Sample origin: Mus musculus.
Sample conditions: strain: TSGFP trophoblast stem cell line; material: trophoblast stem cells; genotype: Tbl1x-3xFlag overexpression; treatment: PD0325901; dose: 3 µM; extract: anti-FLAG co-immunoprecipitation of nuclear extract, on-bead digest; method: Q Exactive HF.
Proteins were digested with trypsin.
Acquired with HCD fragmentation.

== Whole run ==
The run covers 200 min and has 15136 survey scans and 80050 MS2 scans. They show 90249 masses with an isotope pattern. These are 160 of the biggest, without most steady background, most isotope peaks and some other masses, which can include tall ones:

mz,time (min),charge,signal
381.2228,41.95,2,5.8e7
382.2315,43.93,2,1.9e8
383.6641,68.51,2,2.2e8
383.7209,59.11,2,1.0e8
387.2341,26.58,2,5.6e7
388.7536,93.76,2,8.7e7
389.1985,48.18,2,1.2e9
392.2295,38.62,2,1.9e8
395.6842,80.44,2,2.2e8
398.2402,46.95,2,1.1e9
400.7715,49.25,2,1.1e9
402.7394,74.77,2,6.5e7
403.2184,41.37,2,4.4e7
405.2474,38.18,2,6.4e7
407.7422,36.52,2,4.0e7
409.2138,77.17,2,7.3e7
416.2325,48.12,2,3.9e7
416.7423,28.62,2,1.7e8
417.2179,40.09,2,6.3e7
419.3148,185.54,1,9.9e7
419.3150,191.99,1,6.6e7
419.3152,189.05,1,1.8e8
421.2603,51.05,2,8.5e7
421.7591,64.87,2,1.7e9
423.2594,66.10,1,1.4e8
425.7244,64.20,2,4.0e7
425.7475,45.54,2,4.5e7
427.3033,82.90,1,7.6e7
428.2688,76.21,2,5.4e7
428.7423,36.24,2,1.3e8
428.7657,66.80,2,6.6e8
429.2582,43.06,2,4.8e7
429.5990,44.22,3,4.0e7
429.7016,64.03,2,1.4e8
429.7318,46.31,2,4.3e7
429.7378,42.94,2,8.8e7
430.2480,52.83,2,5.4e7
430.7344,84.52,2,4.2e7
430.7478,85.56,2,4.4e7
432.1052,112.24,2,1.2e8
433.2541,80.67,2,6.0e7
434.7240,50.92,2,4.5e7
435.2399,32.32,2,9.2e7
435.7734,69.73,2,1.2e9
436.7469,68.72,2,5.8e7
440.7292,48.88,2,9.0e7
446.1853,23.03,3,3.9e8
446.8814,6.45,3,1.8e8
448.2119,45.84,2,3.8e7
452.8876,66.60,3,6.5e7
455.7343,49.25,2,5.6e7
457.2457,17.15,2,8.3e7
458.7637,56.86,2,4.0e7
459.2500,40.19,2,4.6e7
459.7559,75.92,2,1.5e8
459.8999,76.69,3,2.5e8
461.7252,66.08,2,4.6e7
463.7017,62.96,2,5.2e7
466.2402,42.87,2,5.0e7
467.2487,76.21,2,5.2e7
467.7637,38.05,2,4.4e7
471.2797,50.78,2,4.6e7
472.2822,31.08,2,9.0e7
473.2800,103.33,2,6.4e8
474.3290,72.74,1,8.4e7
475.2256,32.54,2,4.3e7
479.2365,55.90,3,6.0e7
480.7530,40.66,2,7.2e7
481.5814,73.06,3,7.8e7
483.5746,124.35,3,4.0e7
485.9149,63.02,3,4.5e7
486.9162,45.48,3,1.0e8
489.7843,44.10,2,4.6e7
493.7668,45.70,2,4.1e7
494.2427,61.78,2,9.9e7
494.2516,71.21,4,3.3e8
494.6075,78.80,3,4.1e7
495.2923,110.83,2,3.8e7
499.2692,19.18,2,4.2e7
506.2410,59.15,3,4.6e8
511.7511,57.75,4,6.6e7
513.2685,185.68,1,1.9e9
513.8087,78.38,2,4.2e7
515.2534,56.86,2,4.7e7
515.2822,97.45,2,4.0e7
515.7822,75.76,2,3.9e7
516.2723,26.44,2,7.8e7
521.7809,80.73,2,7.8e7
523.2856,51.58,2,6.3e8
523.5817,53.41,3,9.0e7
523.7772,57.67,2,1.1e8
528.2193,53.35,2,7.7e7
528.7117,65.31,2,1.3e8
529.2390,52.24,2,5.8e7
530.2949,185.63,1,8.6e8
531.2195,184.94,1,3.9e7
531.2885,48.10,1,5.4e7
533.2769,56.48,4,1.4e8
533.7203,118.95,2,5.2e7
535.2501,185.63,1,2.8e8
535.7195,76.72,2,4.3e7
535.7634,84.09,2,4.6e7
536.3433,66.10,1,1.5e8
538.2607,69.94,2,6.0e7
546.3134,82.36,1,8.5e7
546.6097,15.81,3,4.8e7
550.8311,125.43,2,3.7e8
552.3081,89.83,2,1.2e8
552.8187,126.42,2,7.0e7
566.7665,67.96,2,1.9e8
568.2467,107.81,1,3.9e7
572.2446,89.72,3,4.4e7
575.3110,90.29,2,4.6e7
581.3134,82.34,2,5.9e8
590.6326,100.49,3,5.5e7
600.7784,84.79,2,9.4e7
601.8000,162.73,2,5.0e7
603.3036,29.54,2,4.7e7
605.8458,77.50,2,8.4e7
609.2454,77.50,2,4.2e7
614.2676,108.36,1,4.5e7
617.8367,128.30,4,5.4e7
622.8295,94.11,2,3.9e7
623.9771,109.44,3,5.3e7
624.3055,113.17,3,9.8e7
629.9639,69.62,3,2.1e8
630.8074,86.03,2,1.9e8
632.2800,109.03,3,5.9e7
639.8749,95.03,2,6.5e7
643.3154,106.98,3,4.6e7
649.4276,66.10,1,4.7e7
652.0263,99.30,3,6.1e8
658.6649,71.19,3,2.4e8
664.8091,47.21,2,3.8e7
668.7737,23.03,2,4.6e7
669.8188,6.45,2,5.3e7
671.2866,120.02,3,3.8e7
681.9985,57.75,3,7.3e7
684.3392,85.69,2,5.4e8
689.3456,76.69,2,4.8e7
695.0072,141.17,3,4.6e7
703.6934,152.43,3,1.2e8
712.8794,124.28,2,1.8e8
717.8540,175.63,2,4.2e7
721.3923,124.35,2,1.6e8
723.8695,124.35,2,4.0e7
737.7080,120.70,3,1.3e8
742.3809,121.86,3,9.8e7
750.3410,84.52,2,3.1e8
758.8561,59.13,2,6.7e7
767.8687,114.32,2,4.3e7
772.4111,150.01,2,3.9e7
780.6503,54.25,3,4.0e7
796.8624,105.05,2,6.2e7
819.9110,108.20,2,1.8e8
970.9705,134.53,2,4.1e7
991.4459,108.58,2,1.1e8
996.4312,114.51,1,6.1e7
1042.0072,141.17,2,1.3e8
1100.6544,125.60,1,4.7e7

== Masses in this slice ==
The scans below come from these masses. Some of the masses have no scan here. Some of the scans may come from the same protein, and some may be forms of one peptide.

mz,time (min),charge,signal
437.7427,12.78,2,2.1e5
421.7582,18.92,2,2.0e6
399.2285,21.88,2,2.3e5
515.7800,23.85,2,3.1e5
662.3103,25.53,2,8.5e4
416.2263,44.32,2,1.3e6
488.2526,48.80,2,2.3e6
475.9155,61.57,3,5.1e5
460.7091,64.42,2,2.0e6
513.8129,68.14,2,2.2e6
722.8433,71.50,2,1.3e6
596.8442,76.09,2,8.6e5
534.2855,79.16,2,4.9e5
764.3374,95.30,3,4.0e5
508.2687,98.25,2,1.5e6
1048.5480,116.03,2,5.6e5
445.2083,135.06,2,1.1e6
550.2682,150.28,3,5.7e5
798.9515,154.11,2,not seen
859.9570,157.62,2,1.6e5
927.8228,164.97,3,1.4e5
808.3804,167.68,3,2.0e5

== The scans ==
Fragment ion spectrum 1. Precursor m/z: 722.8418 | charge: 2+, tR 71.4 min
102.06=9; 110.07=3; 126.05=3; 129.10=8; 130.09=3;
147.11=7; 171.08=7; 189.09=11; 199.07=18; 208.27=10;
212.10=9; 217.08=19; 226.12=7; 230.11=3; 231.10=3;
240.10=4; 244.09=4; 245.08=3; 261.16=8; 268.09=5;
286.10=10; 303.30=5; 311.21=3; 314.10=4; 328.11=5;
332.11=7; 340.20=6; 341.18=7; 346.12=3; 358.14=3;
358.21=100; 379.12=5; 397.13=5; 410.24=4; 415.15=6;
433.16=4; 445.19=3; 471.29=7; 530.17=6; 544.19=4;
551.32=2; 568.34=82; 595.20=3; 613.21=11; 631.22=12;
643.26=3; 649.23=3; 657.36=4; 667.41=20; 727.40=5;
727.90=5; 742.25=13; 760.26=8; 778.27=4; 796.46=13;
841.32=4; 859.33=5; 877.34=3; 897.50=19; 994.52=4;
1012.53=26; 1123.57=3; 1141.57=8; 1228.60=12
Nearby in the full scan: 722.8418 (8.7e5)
Matched peaks: [(147.11, "y1+"), (261.16, "y2+"), (358.21, "y3+"), (471.29, "y4+"), (568.34, "y5+"), (667.41, "y6+"), (796.46, "y7+"), (897.50, "y8+"), (1012.53, "y9+"), (1141.57, "y10+"), (1228.60, "y11+"), (217.08, "b2+"), (433.16, "b4+"), (649.23, "b6+"), (778.27, "b7+"), (877.34, "b8+"), (129.10, "y1-H2O+"), (130.09, "y1-NH3+"), (340.20, "y3-H2O+"), (341.18, "y3-NH3+"), (551.32, "y5-NH3+"), (994.52, "y9-H2O+"), (1123.57, "y10-H2O+"), (199.07, "b2-H2O+"), (286.10, "b3-H2O+"), (415.15, "b4-H2O+"), (530.17, "b5-H2O+"), (631.22, "b6-H2O+"), (760.26, "b7-H2O+"), (859.33, "b8-H2O+"), (102.06, "a1+"), (189.09, "a2+"), (212.10, "int(PN)"), (231.10, "int(TE)"), (245.08, "int(ED)"), (314.10, "int(SED-H2O)"), (328.11, "int(EDT-H2O)"), (332.11, "int(SED)"), (346.12, "int(EDT)"), (445.19, "int(DTEV)")]
Sequences that fit:
1. ESSEDTEVPLPNK - 99%
Protein: Protein SON (Son, Q9QX47)

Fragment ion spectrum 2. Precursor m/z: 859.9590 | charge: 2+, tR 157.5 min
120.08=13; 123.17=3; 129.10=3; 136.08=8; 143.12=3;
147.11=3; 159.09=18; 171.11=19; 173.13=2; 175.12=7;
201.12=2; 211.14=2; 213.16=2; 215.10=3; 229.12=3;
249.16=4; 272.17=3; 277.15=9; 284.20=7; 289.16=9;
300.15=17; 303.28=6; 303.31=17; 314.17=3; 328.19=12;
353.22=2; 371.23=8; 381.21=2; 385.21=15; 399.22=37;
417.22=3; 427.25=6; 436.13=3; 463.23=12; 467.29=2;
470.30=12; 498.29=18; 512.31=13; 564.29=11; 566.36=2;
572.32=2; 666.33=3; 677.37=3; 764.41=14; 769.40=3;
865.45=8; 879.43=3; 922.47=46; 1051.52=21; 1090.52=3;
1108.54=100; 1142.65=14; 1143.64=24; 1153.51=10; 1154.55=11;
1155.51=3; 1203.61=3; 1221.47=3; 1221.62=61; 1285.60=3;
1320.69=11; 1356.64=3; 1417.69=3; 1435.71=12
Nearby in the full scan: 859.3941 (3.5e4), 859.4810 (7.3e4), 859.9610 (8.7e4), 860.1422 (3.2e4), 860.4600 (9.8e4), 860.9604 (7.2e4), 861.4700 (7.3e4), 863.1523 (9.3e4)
Matched peaks: [(175.12, "y1+"), (289.16, "y3+"), (417.22, "y4+"), (564.29, "y5+"), (677.37, "y6+"), (764.41, "y7+"), (865.45, "y8+"), (922.47, "y9+"), (1051.52, "y10+"), (1108.54, "y11+"), (1221.62, "y12+"), (1320.69, "y13+"), (1435.71, "y14+"), (171.11, "b2+"), (284.20, "b3+"), (399.22, "b4+"), (498.29, "b5+"), (1090.52, "y11-H2O+"), (1203.61, "y12-H2O+"), (381.21, "b4-H2O+"), (143.12, "a2+"), (371.23, "a4+"), (470.30, "a5+"), (173.13, "int(SL-CO)"), (201.12, "int(SL)"), (213.16, "int(VL)"), (215.10, "int(DV)"), (229.12, "int(LD)"), (300.15, "int(ALD)"), (328.19, "int(LDV)"), (385.21, "int(DVLG)"), (120.08, "imm(F)")]
Sequences that fit:
1. VALDVLGEGTSLFQGGR - 99%
Protein: PWWP domain containing 4A (Pwwp4a, Q52KH6)

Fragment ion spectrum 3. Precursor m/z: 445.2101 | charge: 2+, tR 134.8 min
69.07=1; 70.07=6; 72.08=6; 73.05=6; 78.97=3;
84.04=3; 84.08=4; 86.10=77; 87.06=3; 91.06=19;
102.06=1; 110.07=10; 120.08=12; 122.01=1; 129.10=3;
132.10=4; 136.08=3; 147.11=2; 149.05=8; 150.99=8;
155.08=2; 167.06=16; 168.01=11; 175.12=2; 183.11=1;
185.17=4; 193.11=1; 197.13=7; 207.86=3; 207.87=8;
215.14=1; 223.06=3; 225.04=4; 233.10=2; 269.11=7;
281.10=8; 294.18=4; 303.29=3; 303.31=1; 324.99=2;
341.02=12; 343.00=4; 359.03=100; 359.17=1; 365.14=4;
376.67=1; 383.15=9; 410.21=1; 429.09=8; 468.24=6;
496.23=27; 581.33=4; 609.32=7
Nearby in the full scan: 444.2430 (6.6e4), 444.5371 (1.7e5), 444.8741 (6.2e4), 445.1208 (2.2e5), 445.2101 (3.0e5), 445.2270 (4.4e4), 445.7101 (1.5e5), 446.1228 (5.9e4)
Matched peaks: [(168.01, "y1+"), (281.10, "y2+"), (269.11, "b2+"), (383.15, "b3+"), (496.23, "b4+"), (609.32, "b5+"), (365.14, "b3-H2O+"), (468.24, "a4+"), (581.33, "a5+"), (359.17, "int(MNL)"), (86.10, "imm(L/I)"), (87.06, "imm(N)"), (110.07, "imm(H)")]
Sequences that fit:
1. HMNLILC[+45.9877] - 95%
Protein: Small nuclear ribonucleoprotein-associated protein B (Snrpb, P27048) (or a close relative)

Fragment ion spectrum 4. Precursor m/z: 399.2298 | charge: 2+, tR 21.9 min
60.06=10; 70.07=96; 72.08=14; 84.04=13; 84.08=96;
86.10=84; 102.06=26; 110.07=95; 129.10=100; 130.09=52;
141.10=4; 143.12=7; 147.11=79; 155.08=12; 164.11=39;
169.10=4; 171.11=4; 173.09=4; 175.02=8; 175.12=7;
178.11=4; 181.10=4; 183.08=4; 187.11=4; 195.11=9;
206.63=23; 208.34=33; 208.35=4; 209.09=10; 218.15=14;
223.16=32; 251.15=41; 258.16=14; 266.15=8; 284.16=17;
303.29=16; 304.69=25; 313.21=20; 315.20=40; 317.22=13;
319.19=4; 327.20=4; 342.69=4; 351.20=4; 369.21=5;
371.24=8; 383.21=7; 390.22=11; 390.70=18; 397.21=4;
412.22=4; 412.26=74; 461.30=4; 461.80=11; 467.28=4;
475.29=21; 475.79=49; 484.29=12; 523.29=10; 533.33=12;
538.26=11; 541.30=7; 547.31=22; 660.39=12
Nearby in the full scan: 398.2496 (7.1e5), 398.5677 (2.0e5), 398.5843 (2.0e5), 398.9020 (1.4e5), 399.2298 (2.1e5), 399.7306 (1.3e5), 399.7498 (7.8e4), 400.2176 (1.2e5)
Matched peaks: [(147.11, "y1+"), (317.22, "y3+"), (547.31, "y5+"), (660.39, "y6+"), (251.15, "b2+"), (538.26, "b5+"), (129.10, "y1-H2O+"), (130.09, "y1-NH3+"), (223.16, "a2+"), (390.22, "p-H2O++"), (84.04, "imm(E-H2O)"), (84.08, "imm(K-NH3)"), (86.10, "imm(L/I)"), (102.06, "imm(E)"), (110.07, "imm(H)")]
Sequences that fit:
1. HLTEGLK - 95%
Protein: Superkiller complex protein 3 (Skic3, F8VPK0)

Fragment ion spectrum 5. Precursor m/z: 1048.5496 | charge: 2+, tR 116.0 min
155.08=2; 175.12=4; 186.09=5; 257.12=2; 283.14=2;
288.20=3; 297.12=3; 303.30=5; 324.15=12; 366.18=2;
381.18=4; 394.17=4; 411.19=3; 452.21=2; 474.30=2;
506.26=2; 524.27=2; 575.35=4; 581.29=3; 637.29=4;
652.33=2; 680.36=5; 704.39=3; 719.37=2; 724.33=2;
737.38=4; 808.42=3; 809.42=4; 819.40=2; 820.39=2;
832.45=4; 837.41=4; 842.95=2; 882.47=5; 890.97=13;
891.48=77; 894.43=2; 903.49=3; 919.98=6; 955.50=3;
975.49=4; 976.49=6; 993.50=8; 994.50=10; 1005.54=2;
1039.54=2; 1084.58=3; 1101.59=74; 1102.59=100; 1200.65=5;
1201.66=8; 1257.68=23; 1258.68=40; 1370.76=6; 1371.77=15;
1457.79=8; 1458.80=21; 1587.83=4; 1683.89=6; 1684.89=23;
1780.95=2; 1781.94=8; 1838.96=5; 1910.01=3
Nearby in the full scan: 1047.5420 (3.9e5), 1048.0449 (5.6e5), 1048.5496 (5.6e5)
Matched peaks: no ion series assigned
Sequences that fit: unidentified
Some peaks fit a peptide that may have been co-isolated: GQAGPPESLGVPTAQETSVLR (2+), giving y1+ 175.12, b2+ 186.09, b3+ 257.12, y2+ 288.20, y4+ 474.30, y5+ 575.35, b7+ 637.29, y6+ 704.39, b8+ 724.33, y7+ 832.45, b9+ 837.41, b10+ 894.43, y8+ 903.49, b11+ 993.50, y10+ 1101.59, y11+ 1200.65, y12+ 1257.68, y13+ 1370.76, y14+ 1457.79, y16+ 1683.89, y17+ 1780.95

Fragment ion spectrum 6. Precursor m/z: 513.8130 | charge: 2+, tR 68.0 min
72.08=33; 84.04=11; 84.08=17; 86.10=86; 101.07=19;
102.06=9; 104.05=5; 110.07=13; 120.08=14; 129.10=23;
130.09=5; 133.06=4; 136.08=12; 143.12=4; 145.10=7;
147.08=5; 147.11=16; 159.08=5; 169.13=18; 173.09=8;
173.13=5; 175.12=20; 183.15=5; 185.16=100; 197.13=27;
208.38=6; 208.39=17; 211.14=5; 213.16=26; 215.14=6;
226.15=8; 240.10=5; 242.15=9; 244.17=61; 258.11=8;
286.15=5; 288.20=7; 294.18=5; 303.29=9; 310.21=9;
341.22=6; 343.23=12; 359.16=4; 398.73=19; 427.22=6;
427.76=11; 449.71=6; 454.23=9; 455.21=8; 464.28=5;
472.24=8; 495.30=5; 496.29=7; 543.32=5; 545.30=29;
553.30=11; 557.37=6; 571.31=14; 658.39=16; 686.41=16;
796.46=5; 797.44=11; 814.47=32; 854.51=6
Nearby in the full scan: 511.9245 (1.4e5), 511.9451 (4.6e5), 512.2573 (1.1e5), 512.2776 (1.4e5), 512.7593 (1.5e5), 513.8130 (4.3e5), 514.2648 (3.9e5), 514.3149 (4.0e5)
Matched peaks: [(147.11, "y1+"), (244.17, "y2+"), (343.23, "y3+"), (557.37, "y5+"), (686.41, "y6+"), (814.47, "y7+"), (464.28, "y8++"), (213.16, "b2+"), (341.22, "b3+"), (571.31, "b5+"), (129.10, "y1-H2O+"), (130.09, "y1-NH3+"), (226.15, "y2-H2O+"), (796.46, "y7-H2O+"), (797.44, "y7-NH3+"), (398.73, "y7-H2O++"), (553.30, "b5-H2O+"), (185.16, "a2+"), (543.32, "a5+"), (169.13, "int(VP-CO)"), (197.13, "int(VP)"), (215.14, "int(TI)"), (240.10, "int(QE-H2O)"), (242.15, "int(IQ)"), (258.11, "int(QE)"), (310.21, "int(IVP)"), (359.16, "int(QET)"), (472.24, "int(IQET)"), (72.08, "imm(V)"), (84.04, "imm(E-H2O)"), (84.08, "imm(K-NH3)"), (86.10, "imm(L/I)"), (101.07, "imm(Q)"), (102.06, "imm(E)")]
Sequences that fit:
1. VIQETIVPK - 99%
Protein: Splicing factor 3A subunit 1 (Sf3a1, Q8K4Z5)

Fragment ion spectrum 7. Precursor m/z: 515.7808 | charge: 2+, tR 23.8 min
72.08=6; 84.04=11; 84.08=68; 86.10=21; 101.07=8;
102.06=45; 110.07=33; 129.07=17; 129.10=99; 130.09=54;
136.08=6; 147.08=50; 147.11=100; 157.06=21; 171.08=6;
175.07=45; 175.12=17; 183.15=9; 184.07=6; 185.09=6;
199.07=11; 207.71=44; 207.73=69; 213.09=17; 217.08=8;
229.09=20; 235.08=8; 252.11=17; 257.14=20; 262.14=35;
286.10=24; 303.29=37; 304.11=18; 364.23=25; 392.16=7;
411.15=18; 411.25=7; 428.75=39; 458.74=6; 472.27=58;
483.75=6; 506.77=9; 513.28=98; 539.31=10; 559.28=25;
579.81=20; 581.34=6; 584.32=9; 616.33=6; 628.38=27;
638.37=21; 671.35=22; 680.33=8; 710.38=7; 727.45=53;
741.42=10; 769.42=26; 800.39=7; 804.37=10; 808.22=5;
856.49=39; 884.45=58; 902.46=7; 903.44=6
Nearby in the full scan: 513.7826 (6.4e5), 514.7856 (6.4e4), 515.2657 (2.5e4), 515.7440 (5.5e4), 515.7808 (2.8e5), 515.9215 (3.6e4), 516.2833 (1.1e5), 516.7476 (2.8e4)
Matched peaks: [(147.11, "y1+"), (262.14, "y2+"), (628.38, "y5+"), (727.45, "y6+"), (364.23, "y6++"), (856.49, "y7+"), (428.75, "y7++"), (472.27, "y8++"), (175.07, "b2+"), (304.11, "b3+"), (559.28, "b5+"), (769.42, "b7+"), (884.45, "b8+"), (129.10, "y1-H2O+"), (130.09, "y1-NH3+"), (157.06, "b2-H2O+"), (286.10, "b3-H2O+"), (147.08, "a2+"), (741.42, "a7+"), (506.77, "p-H2O++"), (199.07, "int(SE-H2O)"), (217.08, "int(SE)"), (72.08, "imm(V)"), (84.04, "imm(E-H2O)"), (84.08, "imm(K-NH3)"), (86.10, "imm(L/I)"), (102.06, "imm(E)")]
Sequences that fit:
1. SSEVRPLDK - 99%
Protein: PWWP domain containing 4A (Pwwp4a, Q52KH6)

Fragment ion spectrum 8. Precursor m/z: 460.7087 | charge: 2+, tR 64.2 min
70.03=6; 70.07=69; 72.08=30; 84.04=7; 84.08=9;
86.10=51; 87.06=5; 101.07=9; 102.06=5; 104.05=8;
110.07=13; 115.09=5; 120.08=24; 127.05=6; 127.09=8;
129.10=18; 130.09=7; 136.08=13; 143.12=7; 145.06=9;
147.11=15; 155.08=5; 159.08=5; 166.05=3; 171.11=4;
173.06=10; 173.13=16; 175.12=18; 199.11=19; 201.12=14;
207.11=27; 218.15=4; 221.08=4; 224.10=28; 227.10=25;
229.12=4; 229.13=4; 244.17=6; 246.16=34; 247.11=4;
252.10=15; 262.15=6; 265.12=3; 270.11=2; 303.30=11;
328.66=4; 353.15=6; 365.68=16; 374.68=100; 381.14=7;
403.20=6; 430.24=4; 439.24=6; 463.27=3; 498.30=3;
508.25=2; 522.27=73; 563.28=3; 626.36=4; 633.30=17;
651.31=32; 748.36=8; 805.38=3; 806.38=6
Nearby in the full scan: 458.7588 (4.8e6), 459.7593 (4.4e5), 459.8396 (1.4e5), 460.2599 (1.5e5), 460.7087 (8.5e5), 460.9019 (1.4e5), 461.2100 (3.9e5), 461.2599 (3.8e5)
Matched peaks: [(175.12, "y1+"), (246.16, "y2+"), (522.27, "y4+"), (651.31, "y5+"), (748.36, "y6+"), (374.68, "y6++"), (805.38, "y7+"), (403.20, "y7++"), (173.06, "b2+"), (270.11, "b3+"), (229.13, "y2-NH3+"), (633.30, "y5-H2O+"), (365.68, "y6-H2O++"), (252.10, "b3-H2O+"), (381.14, "b4-H2O+"), (145.06, "a2+"), (127.09, "int(GP-CO)"), (155.08, "int(GP)"), (199.11, "int(PE-CO)"), (227.10, "int(PE)"), (70.07, "imm(P)"), (84.04, "imm(E-H2O)"), (102.06, "imm(E)"), (120.08, "imm(F)")]
Sequences that fit:
1. N[+0.9840]GPEFEAR - 99%
Protein: Splicing factor 3A subunit 1 (Sf3a1, Q8K4Z5)

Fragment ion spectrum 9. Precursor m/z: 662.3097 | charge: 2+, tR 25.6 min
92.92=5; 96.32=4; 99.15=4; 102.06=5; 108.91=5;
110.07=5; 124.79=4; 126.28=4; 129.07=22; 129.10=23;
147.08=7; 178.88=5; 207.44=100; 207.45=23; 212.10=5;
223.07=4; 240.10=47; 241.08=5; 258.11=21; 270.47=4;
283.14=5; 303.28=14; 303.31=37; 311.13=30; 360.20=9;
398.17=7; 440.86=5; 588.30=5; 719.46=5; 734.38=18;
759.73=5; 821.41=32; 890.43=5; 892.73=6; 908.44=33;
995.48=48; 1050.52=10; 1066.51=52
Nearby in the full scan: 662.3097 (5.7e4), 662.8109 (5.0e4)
Matched peaks: [(360.20, "y3+"), (734.38, "y7+"), (821.41, "y8+"), (908.44, "y9+"), (995.48, "y10+"), (1066.51, "y11+"), (258.11, "b2+"), (890.43, "y9-H2O+"), (240.10, "b2-H2O+"), (241.08, "b2-NH3+"), (311.13, "b3-H2O+"), (398.17, "b4-H2O+"), (102.06, "a1+")]
Sequences that fit:
1. EQASSSSSSLGQR - 99%
Protein: PWWP domain containing 4A (Pwwp4a, Q52KH6)

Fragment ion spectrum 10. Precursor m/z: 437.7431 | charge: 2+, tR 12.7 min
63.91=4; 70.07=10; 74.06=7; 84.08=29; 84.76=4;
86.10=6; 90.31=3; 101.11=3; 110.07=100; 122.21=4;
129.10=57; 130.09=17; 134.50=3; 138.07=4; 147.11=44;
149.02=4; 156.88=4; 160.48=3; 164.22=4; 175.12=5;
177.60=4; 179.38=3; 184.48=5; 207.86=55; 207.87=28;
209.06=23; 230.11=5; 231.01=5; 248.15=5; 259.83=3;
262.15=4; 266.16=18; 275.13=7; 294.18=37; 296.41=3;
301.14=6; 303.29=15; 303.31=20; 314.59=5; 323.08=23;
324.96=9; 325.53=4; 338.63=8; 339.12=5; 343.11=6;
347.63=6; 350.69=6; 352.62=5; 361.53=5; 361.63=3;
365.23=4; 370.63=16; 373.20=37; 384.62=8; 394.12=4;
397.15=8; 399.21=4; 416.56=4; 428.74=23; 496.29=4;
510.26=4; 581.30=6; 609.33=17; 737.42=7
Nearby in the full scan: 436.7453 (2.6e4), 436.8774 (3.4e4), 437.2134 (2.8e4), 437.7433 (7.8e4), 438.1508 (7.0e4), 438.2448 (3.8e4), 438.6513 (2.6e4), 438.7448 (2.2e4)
Matched peaks: [(147.11, "y1+"), (294.18, "y2+"), (510.26, "y4+"), (609.33, "y5+"), (737.42, "y6+"), (266.16, "b2+"), (365.23, "b3+"), (581.30, "b5+"), (129.10, "y1-H2O+"), (130.09, "y1-NH3+"), (248.15, "b2-H2O+"), (428.74, "p-H2O++"), (84.08, "imm(K-NH3)"), (101.11, "imm(K)"), (110.07, "imm(H)")]
Sequences that fit:
1. HKVSEFK - 98%
Protein: Splicing factor 3A subunit 1 (Sf3a1, Q8K4Z5)

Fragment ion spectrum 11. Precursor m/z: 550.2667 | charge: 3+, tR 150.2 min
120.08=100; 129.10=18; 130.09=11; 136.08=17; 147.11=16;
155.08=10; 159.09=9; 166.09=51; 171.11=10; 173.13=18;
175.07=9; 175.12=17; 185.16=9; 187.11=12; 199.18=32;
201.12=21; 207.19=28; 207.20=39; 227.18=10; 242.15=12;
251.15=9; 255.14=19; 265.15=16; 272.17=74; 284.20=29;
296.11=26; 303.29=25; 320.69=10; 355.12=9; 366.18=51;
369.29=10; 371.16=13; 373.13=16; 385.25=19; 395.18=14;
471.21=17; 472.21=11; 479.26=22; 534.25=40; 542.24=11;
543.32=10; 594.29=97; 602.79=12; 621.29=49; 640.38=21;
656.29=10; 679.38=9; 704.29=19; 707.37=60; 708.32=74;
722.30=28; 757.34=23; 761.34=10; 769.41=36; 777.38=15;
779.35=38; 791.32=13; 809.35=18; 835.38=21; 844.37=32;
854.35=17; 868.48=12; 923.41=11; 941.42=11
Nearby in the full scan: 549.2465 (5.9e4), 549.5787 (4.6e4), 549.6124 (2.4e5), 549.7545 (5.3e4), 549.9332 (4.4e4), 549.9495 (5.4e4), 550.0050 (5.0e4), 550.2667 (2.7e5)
Matched peaks: [(147.11, "y1+"), (296.11, "y2+"), (395.18, "y3+"), (542.24, "y4+"), (656.29, "y5+"), (757.34, "y6+"), (844.37, "y7+"), (941.42, "y8+"), (471.21, "y8++"), (366.18, "b3+"), (479.26, "b4+"), (594.29, "b5+"), (707.37, "b6+"), (129.10, "y1-H2O+"), (130.09, "y1-NH3+"), (923.41, "y8-H2O+"), (201.12, "a2+"), (679.38, "a6+"), (120.08, "imm(F)")]
Sequences that fit:
1. DIHLDLPSTNFVC[+45.9877]K via the M+1 peak - 99%
Protein: Protein SON (Son, Q9QX47)

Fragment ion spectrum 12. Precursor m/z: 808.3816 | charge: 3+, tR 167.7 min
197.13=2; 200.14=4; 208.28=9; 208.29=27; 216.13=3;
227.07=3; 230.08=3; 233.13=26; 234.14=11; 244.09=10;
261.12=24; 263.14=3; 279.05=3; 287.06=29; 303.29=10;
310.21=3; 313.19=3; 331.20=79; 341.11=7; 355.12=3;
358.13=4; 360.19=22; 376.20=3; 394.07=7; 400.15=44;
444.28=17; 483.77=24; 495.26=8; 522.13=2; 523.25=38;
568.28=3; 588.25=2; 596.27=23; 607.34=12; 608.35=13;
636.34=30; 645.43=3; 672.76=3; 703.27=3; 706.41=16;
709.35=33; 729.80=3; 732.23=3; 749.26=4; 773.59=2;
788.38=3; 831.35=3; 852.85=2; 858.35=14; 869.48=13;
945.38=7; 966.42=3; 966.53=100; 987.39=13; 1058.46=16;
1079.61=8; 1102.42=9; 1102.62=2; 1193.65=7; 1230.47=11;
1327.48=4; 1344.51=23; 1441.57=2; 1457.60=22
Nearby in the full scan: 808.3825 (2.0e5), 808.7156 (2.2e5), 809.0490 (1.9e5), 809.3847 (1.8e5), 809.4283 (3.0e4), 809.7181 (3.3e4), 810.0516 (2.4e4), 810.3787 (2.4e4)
Matched peaks: [(234.14, "y2+"), (331.20, "y3+"), (444.28, "y4+"), (607.34, "y5+"), (706.41, "y6+"), (869.48, "y7+"), (966.53, "y8+"), (483.77, "y8++"), (1079.61, "y9+"), (1193.65, "y10+"), (287.06, "b2+"), (400.15, "b3+"), (596.27, "b5+"), (709.35, "b6+"), (858.35, "b7+"), (987.39, "b8+"), (1102.42, "b9+"), (1230.47, "b10+"), (1344.51, "b11+"), (672.76, "b11++"), (1457.60, "b12+"), (216.13, "y2-H2O+"), (313.19, "y3-H2O+"), (1327.48, "b11-NH3+"), (568.28, "a5+"), (197.13, "int(PV)"), (233.13, "int(PY-CO)"), (244.09, "int(DQ)"), (261.12, "int(PY)"), (263.14, "int(YV)"), (279.05, "int(C[+45.9877]E)"), (310.21, "int(LPV)"), (358.13, "int(DQN)"), (360.19, "int(PYV)"), (394.07, "int(C[+45.9877]ED)"), (522.13, "int(C[+45.9877]EDQ)"), (523.25, "int(PYVY)"), (588.25, "int(PVLC[+45.9877]E)"), (636.34, "int(PYVYI)")]
Sequences that fit:
1. C[+45.9877]HLPVLC[+45.9877]EDQNLPYVYIPSK - 99%
Protein: H/ACA ribonucleoprotein complex subunit 2 (Nhp2, Q9CRB2)

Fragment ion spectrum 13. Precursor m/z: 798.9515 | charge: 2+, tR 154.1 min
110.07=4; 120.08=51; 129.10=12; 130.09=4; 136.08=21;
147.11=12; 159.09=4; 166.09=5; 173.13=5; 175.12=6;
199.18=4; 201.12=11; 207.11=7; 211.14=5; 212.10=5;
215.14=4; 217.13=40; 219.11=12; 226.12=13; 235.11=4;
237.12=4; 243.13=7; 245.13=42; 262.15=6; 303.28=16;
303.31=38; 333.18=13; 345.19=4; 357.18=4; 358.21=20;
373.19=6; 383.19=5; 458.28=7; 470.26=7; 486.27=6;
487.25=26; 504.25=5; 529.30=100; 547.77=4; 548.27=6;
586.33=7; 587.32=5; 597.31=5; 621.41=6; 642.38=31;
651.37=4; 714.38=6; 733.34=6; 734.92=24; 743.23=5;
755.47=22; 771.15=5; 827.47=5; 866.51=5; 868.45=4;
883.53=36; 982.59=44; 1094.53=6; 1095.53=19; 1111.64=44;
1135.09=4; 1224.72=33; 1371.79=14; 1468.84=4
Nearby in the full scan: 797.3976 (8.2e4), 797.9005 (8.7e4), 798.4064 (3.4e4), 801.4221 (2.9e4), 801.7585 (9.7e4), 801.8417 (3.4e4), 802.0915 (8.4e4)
Matched peaks: [(147.11, "y1+"), (333.18, "y3+"), (529.30, "y5+"), (642.38, "y6+"), (755.47, "y7+"), (883.53, "y8+"), (982.59, "y9+"), (1111.64, "y10+"), (1224.72, "y11+"), (1371.79, "y12+"), (1468.84, "y13+"), (734.92, "y13++"), (226.12, "b3+"), (373.19, "b4+"), (486.27, "b5+"), (714.38, "b7+"), (129.10, "y1-H2O+"), (130.09, "y1-NH3+"), (597.31, "b6-H2O+"), (345.19, "a4+"), (458.28, "a5+"), (211.14, "int(LP)"), (215.14, "int(LE-CO)"), (217.13, "int(PF-CO)"), (243.13, "int(LE)"), (245.13, "int(PF)"), (357.18, "int(EVQ)"), (358.21, "int(PFL)"), (383.19, "int(PVGE)"), (470.26, "int(LEVQ)"), (487.25, "int(PFLE)"), (586.33, "int(PFLEV)"), (120.08, "imm(F)")]
Sequences that fit:
1. GAPFLEVQILPVGEK - 99%
Protein: PWWP domain containing 4A (Pwwp4a, Q52KH6)

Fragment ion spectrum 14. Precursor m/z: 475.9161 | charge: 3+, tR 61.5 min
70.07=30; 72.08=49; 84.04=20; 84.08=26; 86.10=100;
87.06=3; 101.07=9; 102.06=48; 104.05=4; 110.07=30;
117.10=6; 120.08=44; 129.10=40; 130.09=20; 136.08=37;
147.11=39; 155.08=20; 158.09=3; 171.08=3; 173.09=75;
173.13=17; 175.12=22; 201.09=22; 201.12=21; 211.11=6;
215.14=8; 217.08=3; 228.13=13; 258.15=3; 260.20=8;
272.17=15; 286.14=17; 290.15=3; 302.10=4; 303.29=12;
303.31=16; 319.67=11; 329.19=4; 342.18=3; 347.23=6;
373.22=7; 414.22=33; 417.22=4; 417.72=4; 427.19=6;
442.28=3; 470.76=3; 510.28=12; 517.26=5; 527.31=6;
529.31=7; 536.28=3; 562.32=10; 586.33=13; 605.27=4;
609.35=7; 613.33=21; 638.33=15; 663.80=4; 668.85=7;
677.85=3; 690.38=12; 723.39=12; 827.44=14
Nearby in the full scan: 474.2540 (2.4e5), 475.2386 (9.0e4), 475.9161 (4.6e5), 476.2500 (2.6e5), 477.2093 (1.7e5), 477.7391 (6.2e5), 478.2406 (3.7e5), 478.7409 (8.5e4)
Matched peaks: [(147.11, "y1+"), (260.20, "y2+"), (347.23, "y3+"), (562.32, "y5+"), (690.38, "y6+"), (827.44, "y7+"), (414.22, "y7++"), (470.76, "y8++"), (527.31, "y9++"), (613.33, "y11++"), (677.85, "y12++"), (201.09, "b2+"), (129.10, "y1-H2O+"), (130.09, "y1-NH3+"), (668.85, "y12-H2O++"), (173.09, "a2+"), (286.14, "int(GDL)"), (302.10, "int(EGD)"), (84.04, "imm(E-H2O)"), (84.08, "imm(K-NH3)"), (86.10, "imm(L/I)"), (101.07, "imm(Q)"), (102.06, "imm(E)"), (110.07, "imm(H)")]
Sequences that fit:
1. AEGDLIHQSQSLK - 99%
Protein: Tripartite motif-containing protein 6 (Trim6, Q8BGE7)

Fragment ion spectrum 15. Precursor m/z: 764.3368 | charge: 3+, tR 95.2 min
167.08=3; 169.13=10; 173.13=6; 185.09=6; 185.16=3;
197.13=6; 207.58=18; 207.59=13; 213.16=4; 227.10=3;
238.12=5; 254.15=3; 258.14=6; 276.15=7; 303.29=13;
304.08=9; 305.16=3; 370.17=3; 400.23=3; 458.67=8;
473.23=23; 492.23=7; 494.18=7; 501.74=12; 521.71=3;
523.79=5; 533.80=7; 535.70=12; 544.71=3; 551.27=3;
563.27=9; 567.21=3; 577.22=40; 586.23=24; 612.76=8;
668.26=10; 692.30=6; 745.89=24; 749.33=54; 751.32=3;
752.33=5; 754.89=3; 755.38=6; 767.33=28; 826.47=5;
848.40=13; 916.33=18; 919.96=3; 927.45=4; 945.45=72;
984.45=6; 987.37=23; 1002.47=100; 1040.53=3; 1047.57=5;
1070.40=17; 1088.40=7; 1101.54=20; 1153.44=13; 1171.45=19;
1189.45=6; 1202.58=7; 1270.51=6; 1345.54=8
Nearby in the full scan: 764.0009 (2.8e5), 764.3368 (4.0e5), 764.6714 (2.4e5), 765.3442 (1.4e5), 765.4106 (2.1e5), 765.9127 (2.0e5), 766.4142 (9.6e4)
Matched peaks: [(276.15, "y2+"), (492.23, "y4+"), (563.27, "y5+"), (692.30, "y6+"), (749.33, "y7+"), (848.40, "y8+"), (945.45, "y9+"), (473.23, "y9++"), (1002.47, "y10+"), (501.74, "y10++"), (1101.54, "y11+"), (551.27, "y11++"), (1202.58, "y12+"), (567.21, "b5+"), (668.26, "b6+"), (767.33, "b7+"), (916.33, "b8+"), (458.67, "b8++"), (987.37, "b9+"), (494.18, "b9++"), (1088.40, "b10+"), (544.71, "b10++"), (1189.45, "b11+"), (1345.54, "b13+"), (258.14, "y2-H2O+"), (927.45, "y9-H2O+"), (984.45, "y10-H2O+"), (1070.40, "b10-H2O+"), (535.70, "b10-H2O++"), (1171.45, "b11-H2O+"), (586.23, "b11-H2O++"), (1270.51, "b12-H2O+"), (169.13, "int(PV-CO)"), (197.13, "int(PV)"), (254.15, "int(VGP)")]
Sequences that fit:
1. DAEHNTVC[+45.9877]ATTVGPVGEASEEK via the M+1 peak - 99%
Protein: Protein SON (Son, Q9QX47)

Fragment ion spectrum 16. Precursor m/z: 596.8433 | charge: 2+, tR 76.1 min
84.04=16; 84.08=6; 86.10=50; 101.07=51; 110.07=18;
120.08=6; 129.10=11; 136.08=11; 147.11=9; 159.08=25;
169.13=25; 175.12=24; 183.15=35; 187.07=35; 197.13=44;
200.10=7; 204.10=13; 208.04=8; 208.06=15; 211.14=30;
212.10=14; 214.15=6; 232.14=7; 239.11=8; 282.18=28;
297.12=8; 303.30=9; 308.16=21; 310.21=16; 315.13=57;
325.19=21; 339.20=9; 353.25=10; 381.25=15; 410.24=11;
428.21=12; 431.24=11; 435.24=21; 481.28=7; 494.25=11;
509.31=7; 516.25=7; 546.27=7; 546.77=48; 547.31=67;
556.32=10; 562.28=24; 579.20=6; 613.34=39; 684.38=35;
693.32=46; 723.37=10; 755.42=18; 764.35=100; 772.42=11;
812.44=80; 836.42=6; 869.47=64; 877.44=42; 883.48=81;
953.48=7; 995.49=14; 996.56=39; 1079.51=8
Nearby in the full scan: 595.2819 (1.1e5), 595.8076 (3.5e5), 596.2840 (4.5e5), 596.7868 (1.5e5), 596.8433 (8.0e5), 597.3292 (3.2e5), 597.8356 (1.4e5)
Matched peaks: [(175.12, "y1+"), (232.14, "y2+"), (556.32, "y6+"), (613.34, "y7+"), (684.38, "y8+"), (755.42, "y9+"), (812.44, "y10+"), (883.48, "y11+"), (996.56, "y12+"), (547.31, "y13++"), (197.13, "b2+"), (310.21, "b3+"), (381.25, "b4+"), (509.31, "b6+"), (169.13, "a2+"), (353.25, "a4+"), (200.10, "int(AGA)"), (212.10, "int(GGP)"), (282.18, "int(PLA)"), (325.19, "int(GPGI)"), (339.20, "int(PLAG)"), (410.24, "int(PLAGA)"), (481.28, "int(PLAGAA)"), (86.10, "imm(L/I)")]
Sequences that fit:
1. VPLAGAAGGPGIGR - 99%
Protein: Small nuclear ribonucleoprotein-associated protein B (Snrpb, P27048)
Probable co-eluting peptide: DAQIAMMQQR (2+), giving b2+ 187.07, b3+ 315.13, b4+ 428.21, y3+ 431.24, y4+ 562.28, y5+ 693.32, y6+ 764.35, y7+ 877.44

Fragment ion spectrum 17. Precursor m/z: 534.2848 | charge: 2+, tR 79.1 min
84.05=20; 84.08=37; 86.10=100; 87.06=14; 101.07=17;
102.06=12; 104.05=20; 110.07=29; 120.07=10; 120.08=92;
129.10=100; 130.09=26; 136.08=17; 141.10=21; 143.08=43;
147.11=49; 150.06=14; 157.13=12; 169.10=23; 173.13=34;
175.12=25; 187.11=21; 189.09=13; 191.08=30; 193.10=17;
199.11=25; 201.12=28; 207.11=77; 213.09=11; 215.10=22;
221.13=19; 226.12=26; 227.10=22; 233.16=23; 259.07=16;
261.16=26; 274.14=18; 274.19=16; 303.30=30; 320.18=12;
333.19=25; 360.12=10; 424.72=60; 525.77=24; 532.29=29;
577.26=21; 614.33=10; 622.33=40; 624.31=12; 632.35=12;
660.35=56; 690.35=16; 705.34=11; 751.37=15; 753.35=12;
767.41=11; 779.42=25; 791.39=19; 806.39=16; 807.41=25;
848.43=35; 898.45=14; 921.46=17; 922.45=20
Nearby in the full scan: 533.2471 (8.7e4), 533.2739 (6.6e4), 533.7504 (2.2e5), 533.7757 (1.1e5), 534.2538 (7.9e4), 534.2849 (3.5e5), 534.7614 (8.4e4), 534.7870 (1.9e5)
Matched peaks: [(147.11, "y1+"), (261.16, "y2+"), (532.29, "b4+"), (660.35, "b5+"), (807.41, "b6+"), (921.46, "b7+"), (129.10, "y1-H2O+"), (130.09, "y1-NH3+"), (632.35, "a5+"), (779.42, "a6+"), (525.77, "p-NH3++"), (84.05, "imm(Q-NH3)"), (84.08, "imm(K-NH3)"), (86.10, "imm(L/I)"), (87.06, "imm(N)"), (101.07, "imm(Q)"), (120.08, "imm(F)")]
Sequences that fit:
1. RDLFQFNK - 95%
Protein: LLGL scribble cell polarity complex component 2 (Llgl2, Q3TJ91)

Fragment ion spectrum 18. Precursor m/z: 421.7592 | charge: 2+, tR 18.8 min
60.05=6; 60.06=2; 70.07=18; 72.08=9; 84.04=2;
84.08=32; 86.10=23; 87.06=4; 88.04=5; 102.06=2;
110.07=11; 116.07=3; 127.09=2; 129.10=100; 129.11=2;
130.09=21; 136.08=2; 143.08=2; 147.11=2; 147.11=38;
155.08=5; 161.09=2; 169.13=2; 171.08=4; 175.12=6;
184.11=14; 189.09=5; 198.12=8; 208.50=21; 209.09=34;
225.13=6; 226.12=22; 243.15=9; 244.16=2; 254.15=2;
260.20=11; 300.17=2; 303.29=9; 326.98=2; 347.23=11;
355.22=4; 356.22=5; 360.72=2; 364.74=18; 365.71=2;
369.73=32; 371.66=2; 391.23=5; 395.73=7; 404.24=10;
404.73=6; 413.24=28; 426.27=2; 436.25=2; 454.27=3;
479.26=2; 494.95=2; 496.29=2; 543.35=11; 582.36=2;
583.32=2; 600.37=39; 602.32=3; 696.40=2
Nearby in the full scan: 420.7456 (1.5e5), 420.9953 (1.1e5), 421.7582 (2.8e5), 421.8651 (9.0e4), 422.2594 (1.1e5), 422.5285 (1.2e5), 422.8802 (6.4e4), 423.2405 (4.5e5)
Matched peaks: [(147.11, "y1+"), (260.20, "y2+"), (347.23, "y3+"), (543.35, "y5+"), (600.37, "y6+"), (364.74, "y7++"), (243.15, "b2+"), (300.17, "b3+"), (496.29, "b5+"), (583.32, "b6+"), (696.40, "b7+"), (129.10, "y1-H2O+"), (130.09, "y1-NH3+"), (582.36, "y6-H2O+"), (356.22, "y7-NH3++"), (225.13, "b2-H2O+"), (226.12, "b2-NH3+"), (479.26, "b5-NH3+"), (87.06, "a1+"), (413.24, "p-NH3++"), (127.09, "int(GP-CO)"), (155.08, "int(GP)"), (254.15, "int(GPV)"), (60.05, "imm(S)"), (70.07, "imm(P)"), (72.08, "imm(V)"), (84.08, "imm(K-NH3)"), (86.10, "imm(L/I)")]
Sequences that fit:
1. NKGPVSIK - 99%
Protein: Splicing factor 3A subunit 1 (Sf3a1, Q8K4Z5)

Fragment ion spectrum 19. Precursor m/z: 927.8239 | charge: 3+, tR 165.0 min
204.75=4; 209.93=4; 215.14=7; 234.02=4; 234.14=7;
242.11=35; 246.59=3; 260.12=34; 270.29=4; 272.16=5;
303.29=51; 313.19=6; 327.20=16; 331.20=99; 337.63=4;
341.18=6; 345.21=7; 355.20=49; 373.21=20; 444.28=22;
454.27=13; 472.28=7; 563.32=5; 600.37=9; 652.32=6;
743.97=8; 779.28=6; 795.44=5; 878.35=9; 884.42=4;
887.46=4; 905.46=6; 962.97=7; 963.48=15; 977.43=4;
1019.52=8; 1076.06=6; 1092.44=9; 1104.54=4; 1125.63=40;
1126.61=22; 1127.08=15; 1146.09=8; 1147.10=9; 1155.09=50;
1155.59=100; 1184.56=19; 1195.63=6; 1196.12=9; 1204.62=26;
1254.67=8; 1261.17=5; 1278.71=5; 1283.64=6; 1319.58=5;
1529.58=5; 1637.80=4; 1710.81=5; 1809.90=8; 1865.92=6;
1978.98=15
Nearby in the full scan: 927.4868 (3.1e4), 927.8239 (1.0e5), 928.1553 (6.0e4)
Matched peaks: no ion series assigned
Sequences that fit: no reliable match

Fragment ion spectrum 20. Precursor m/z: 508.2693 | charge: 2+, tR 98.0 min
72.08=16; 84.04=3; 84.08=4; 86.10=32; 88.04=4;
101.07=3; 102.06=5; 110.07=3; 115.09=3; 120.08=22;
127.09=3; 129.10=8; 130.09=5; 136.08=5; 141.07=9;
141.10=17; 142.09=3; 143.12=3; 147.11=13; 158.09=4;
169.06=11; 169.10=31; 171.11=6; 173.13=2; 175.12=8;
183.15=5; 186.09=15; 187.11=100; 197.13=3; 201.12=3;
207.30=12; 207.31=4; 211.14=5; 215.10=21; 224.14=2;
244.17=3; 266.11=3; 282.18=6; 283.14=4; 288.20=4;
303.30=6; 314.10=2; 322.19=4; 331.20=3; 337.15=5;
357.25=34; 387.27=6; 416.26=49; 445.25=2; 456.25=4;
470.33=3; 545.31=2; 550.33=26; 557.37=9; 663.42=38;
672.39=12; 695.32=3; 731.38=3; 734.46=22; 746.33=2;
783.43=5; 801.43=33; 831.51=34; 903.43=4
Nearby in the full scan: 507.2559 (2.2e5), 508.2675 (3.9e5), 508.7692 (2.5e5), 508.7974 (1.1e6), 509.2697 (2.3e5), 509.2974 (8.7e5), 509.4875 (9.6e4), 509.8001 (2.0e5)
Matched peaks: [(147.11, "y1+"), (357.25, "y3+"), (470.33, "y4+"), (557.37, "y5+"), (672.39, "y6+"), (801.43, "y7+"), (215.10, "b2+"), (129.10, "y1-H2O+"), (130.09, "y1-NH3+"), (783.43, "y7-H2O+"), (88.04, "a1+"), (187.11, "a2+"), (72.08, "imm(V)"), (84.04, "imm(E-H2O)"), (84.08, "imm(K-NH3)"), (86.10, "imm(L/I)"), (102.06, "imm(E)")]
Sequences that fit:
1. DVEDSLPIK - 99%
Protein: Protein SON (Son, Q9QX47)
Probable co-eluting peptide: ANPALYVLR (2+), giving y1+ 175.12, b2+ 186.09, b3+ 283.14, y2+ 288.20, y3+ 387.27, y4+ 550.33, y5+ 663.42, y6+ 734.46, y7+ 831.51

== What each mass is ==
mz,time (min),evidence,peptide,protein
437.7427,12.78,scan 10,HKVSEFK,Sf3a1
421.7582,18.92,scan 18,NKGPVSIK,Sf3a1
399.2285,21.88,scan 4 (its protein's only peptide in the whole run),HLTEGLK,Skic3 (rests on one peptide)
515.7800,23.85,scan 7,SSEVRPLDK,Pwwp4a
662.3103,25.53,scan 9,EQASSSSSSLGQR,Pwwp4a
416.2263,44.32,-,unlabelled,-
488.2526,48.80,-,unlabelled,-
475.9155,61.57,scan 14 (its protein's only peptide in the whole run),AEGDLIHQSQSLK,Trim6 (rests on one peptide)
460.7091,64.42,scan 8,N[+0.9840]GPEFEAR,Sf3a1
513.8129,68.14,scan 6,VIQETIVPK,Sf3a1
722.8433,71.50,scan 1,ESSEDTEVPLPNK,Son
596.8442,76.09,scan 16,VPLAGAAGGPGIGR,Snrpb
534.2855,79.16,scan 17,RDLFQFNK,Llgl2
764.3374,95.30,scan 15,DAEHNTVC[+45.9877]ATTVGPVGEASEEK via the M+1 peak,Son
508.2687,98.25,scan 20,DVEDSLPIK,Son
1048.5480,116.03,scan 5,unlabelled,-
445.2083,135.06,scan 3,HMNLILC[+45.9877],Snrpb (or a close relative)
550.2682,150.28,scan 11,DIHLDLPSTNFVC[+45.9877]K via the M+1 peak,Son
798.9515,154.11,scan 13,GAPFLEVQILPVGEK,Pwwp4a
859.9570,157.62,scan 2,VALDVLGEGTSLFQGGR,Pwwp4a
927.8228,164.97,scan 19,unlabelled,-
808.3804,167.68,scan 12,C[+45.9877]HLPVLC[+45.9877]EDQNLPYVYIPSK,Nhp2

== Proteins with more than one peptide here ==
- Scans 1, 11, 15 and 20: 4 peptides of Protein SON (Son, Q9QX47). These scans cover residues 1573-1594, 1690-1712 and 1726-1738 of its 2444 residues.
- Scans 2, 7, 9 and 13: 4 peptides of PWWP domain containing 4A (Pwwp4a, Q52KH6). These scans cover residues 34-48, 53-61, 93-109 and 125-137 of its 695 residues.
- Scans 3 and 16: 2 peptides of Small nuclear ribonucleoprotein-associated protein B (Snrpb, P27048). These scans cover residues 37-43 and 95-108 of its 231 residues. 1 of the peptides could also come from a close relative.
- Scans 6, 8, 10 and 18: 4 peptides of Splicing factor 3A subunit 1 (Sf3a1, Q8K4Z5). These scans cover residues 63-70, 96-102, 136-144 and 699-706 of its 791 residues.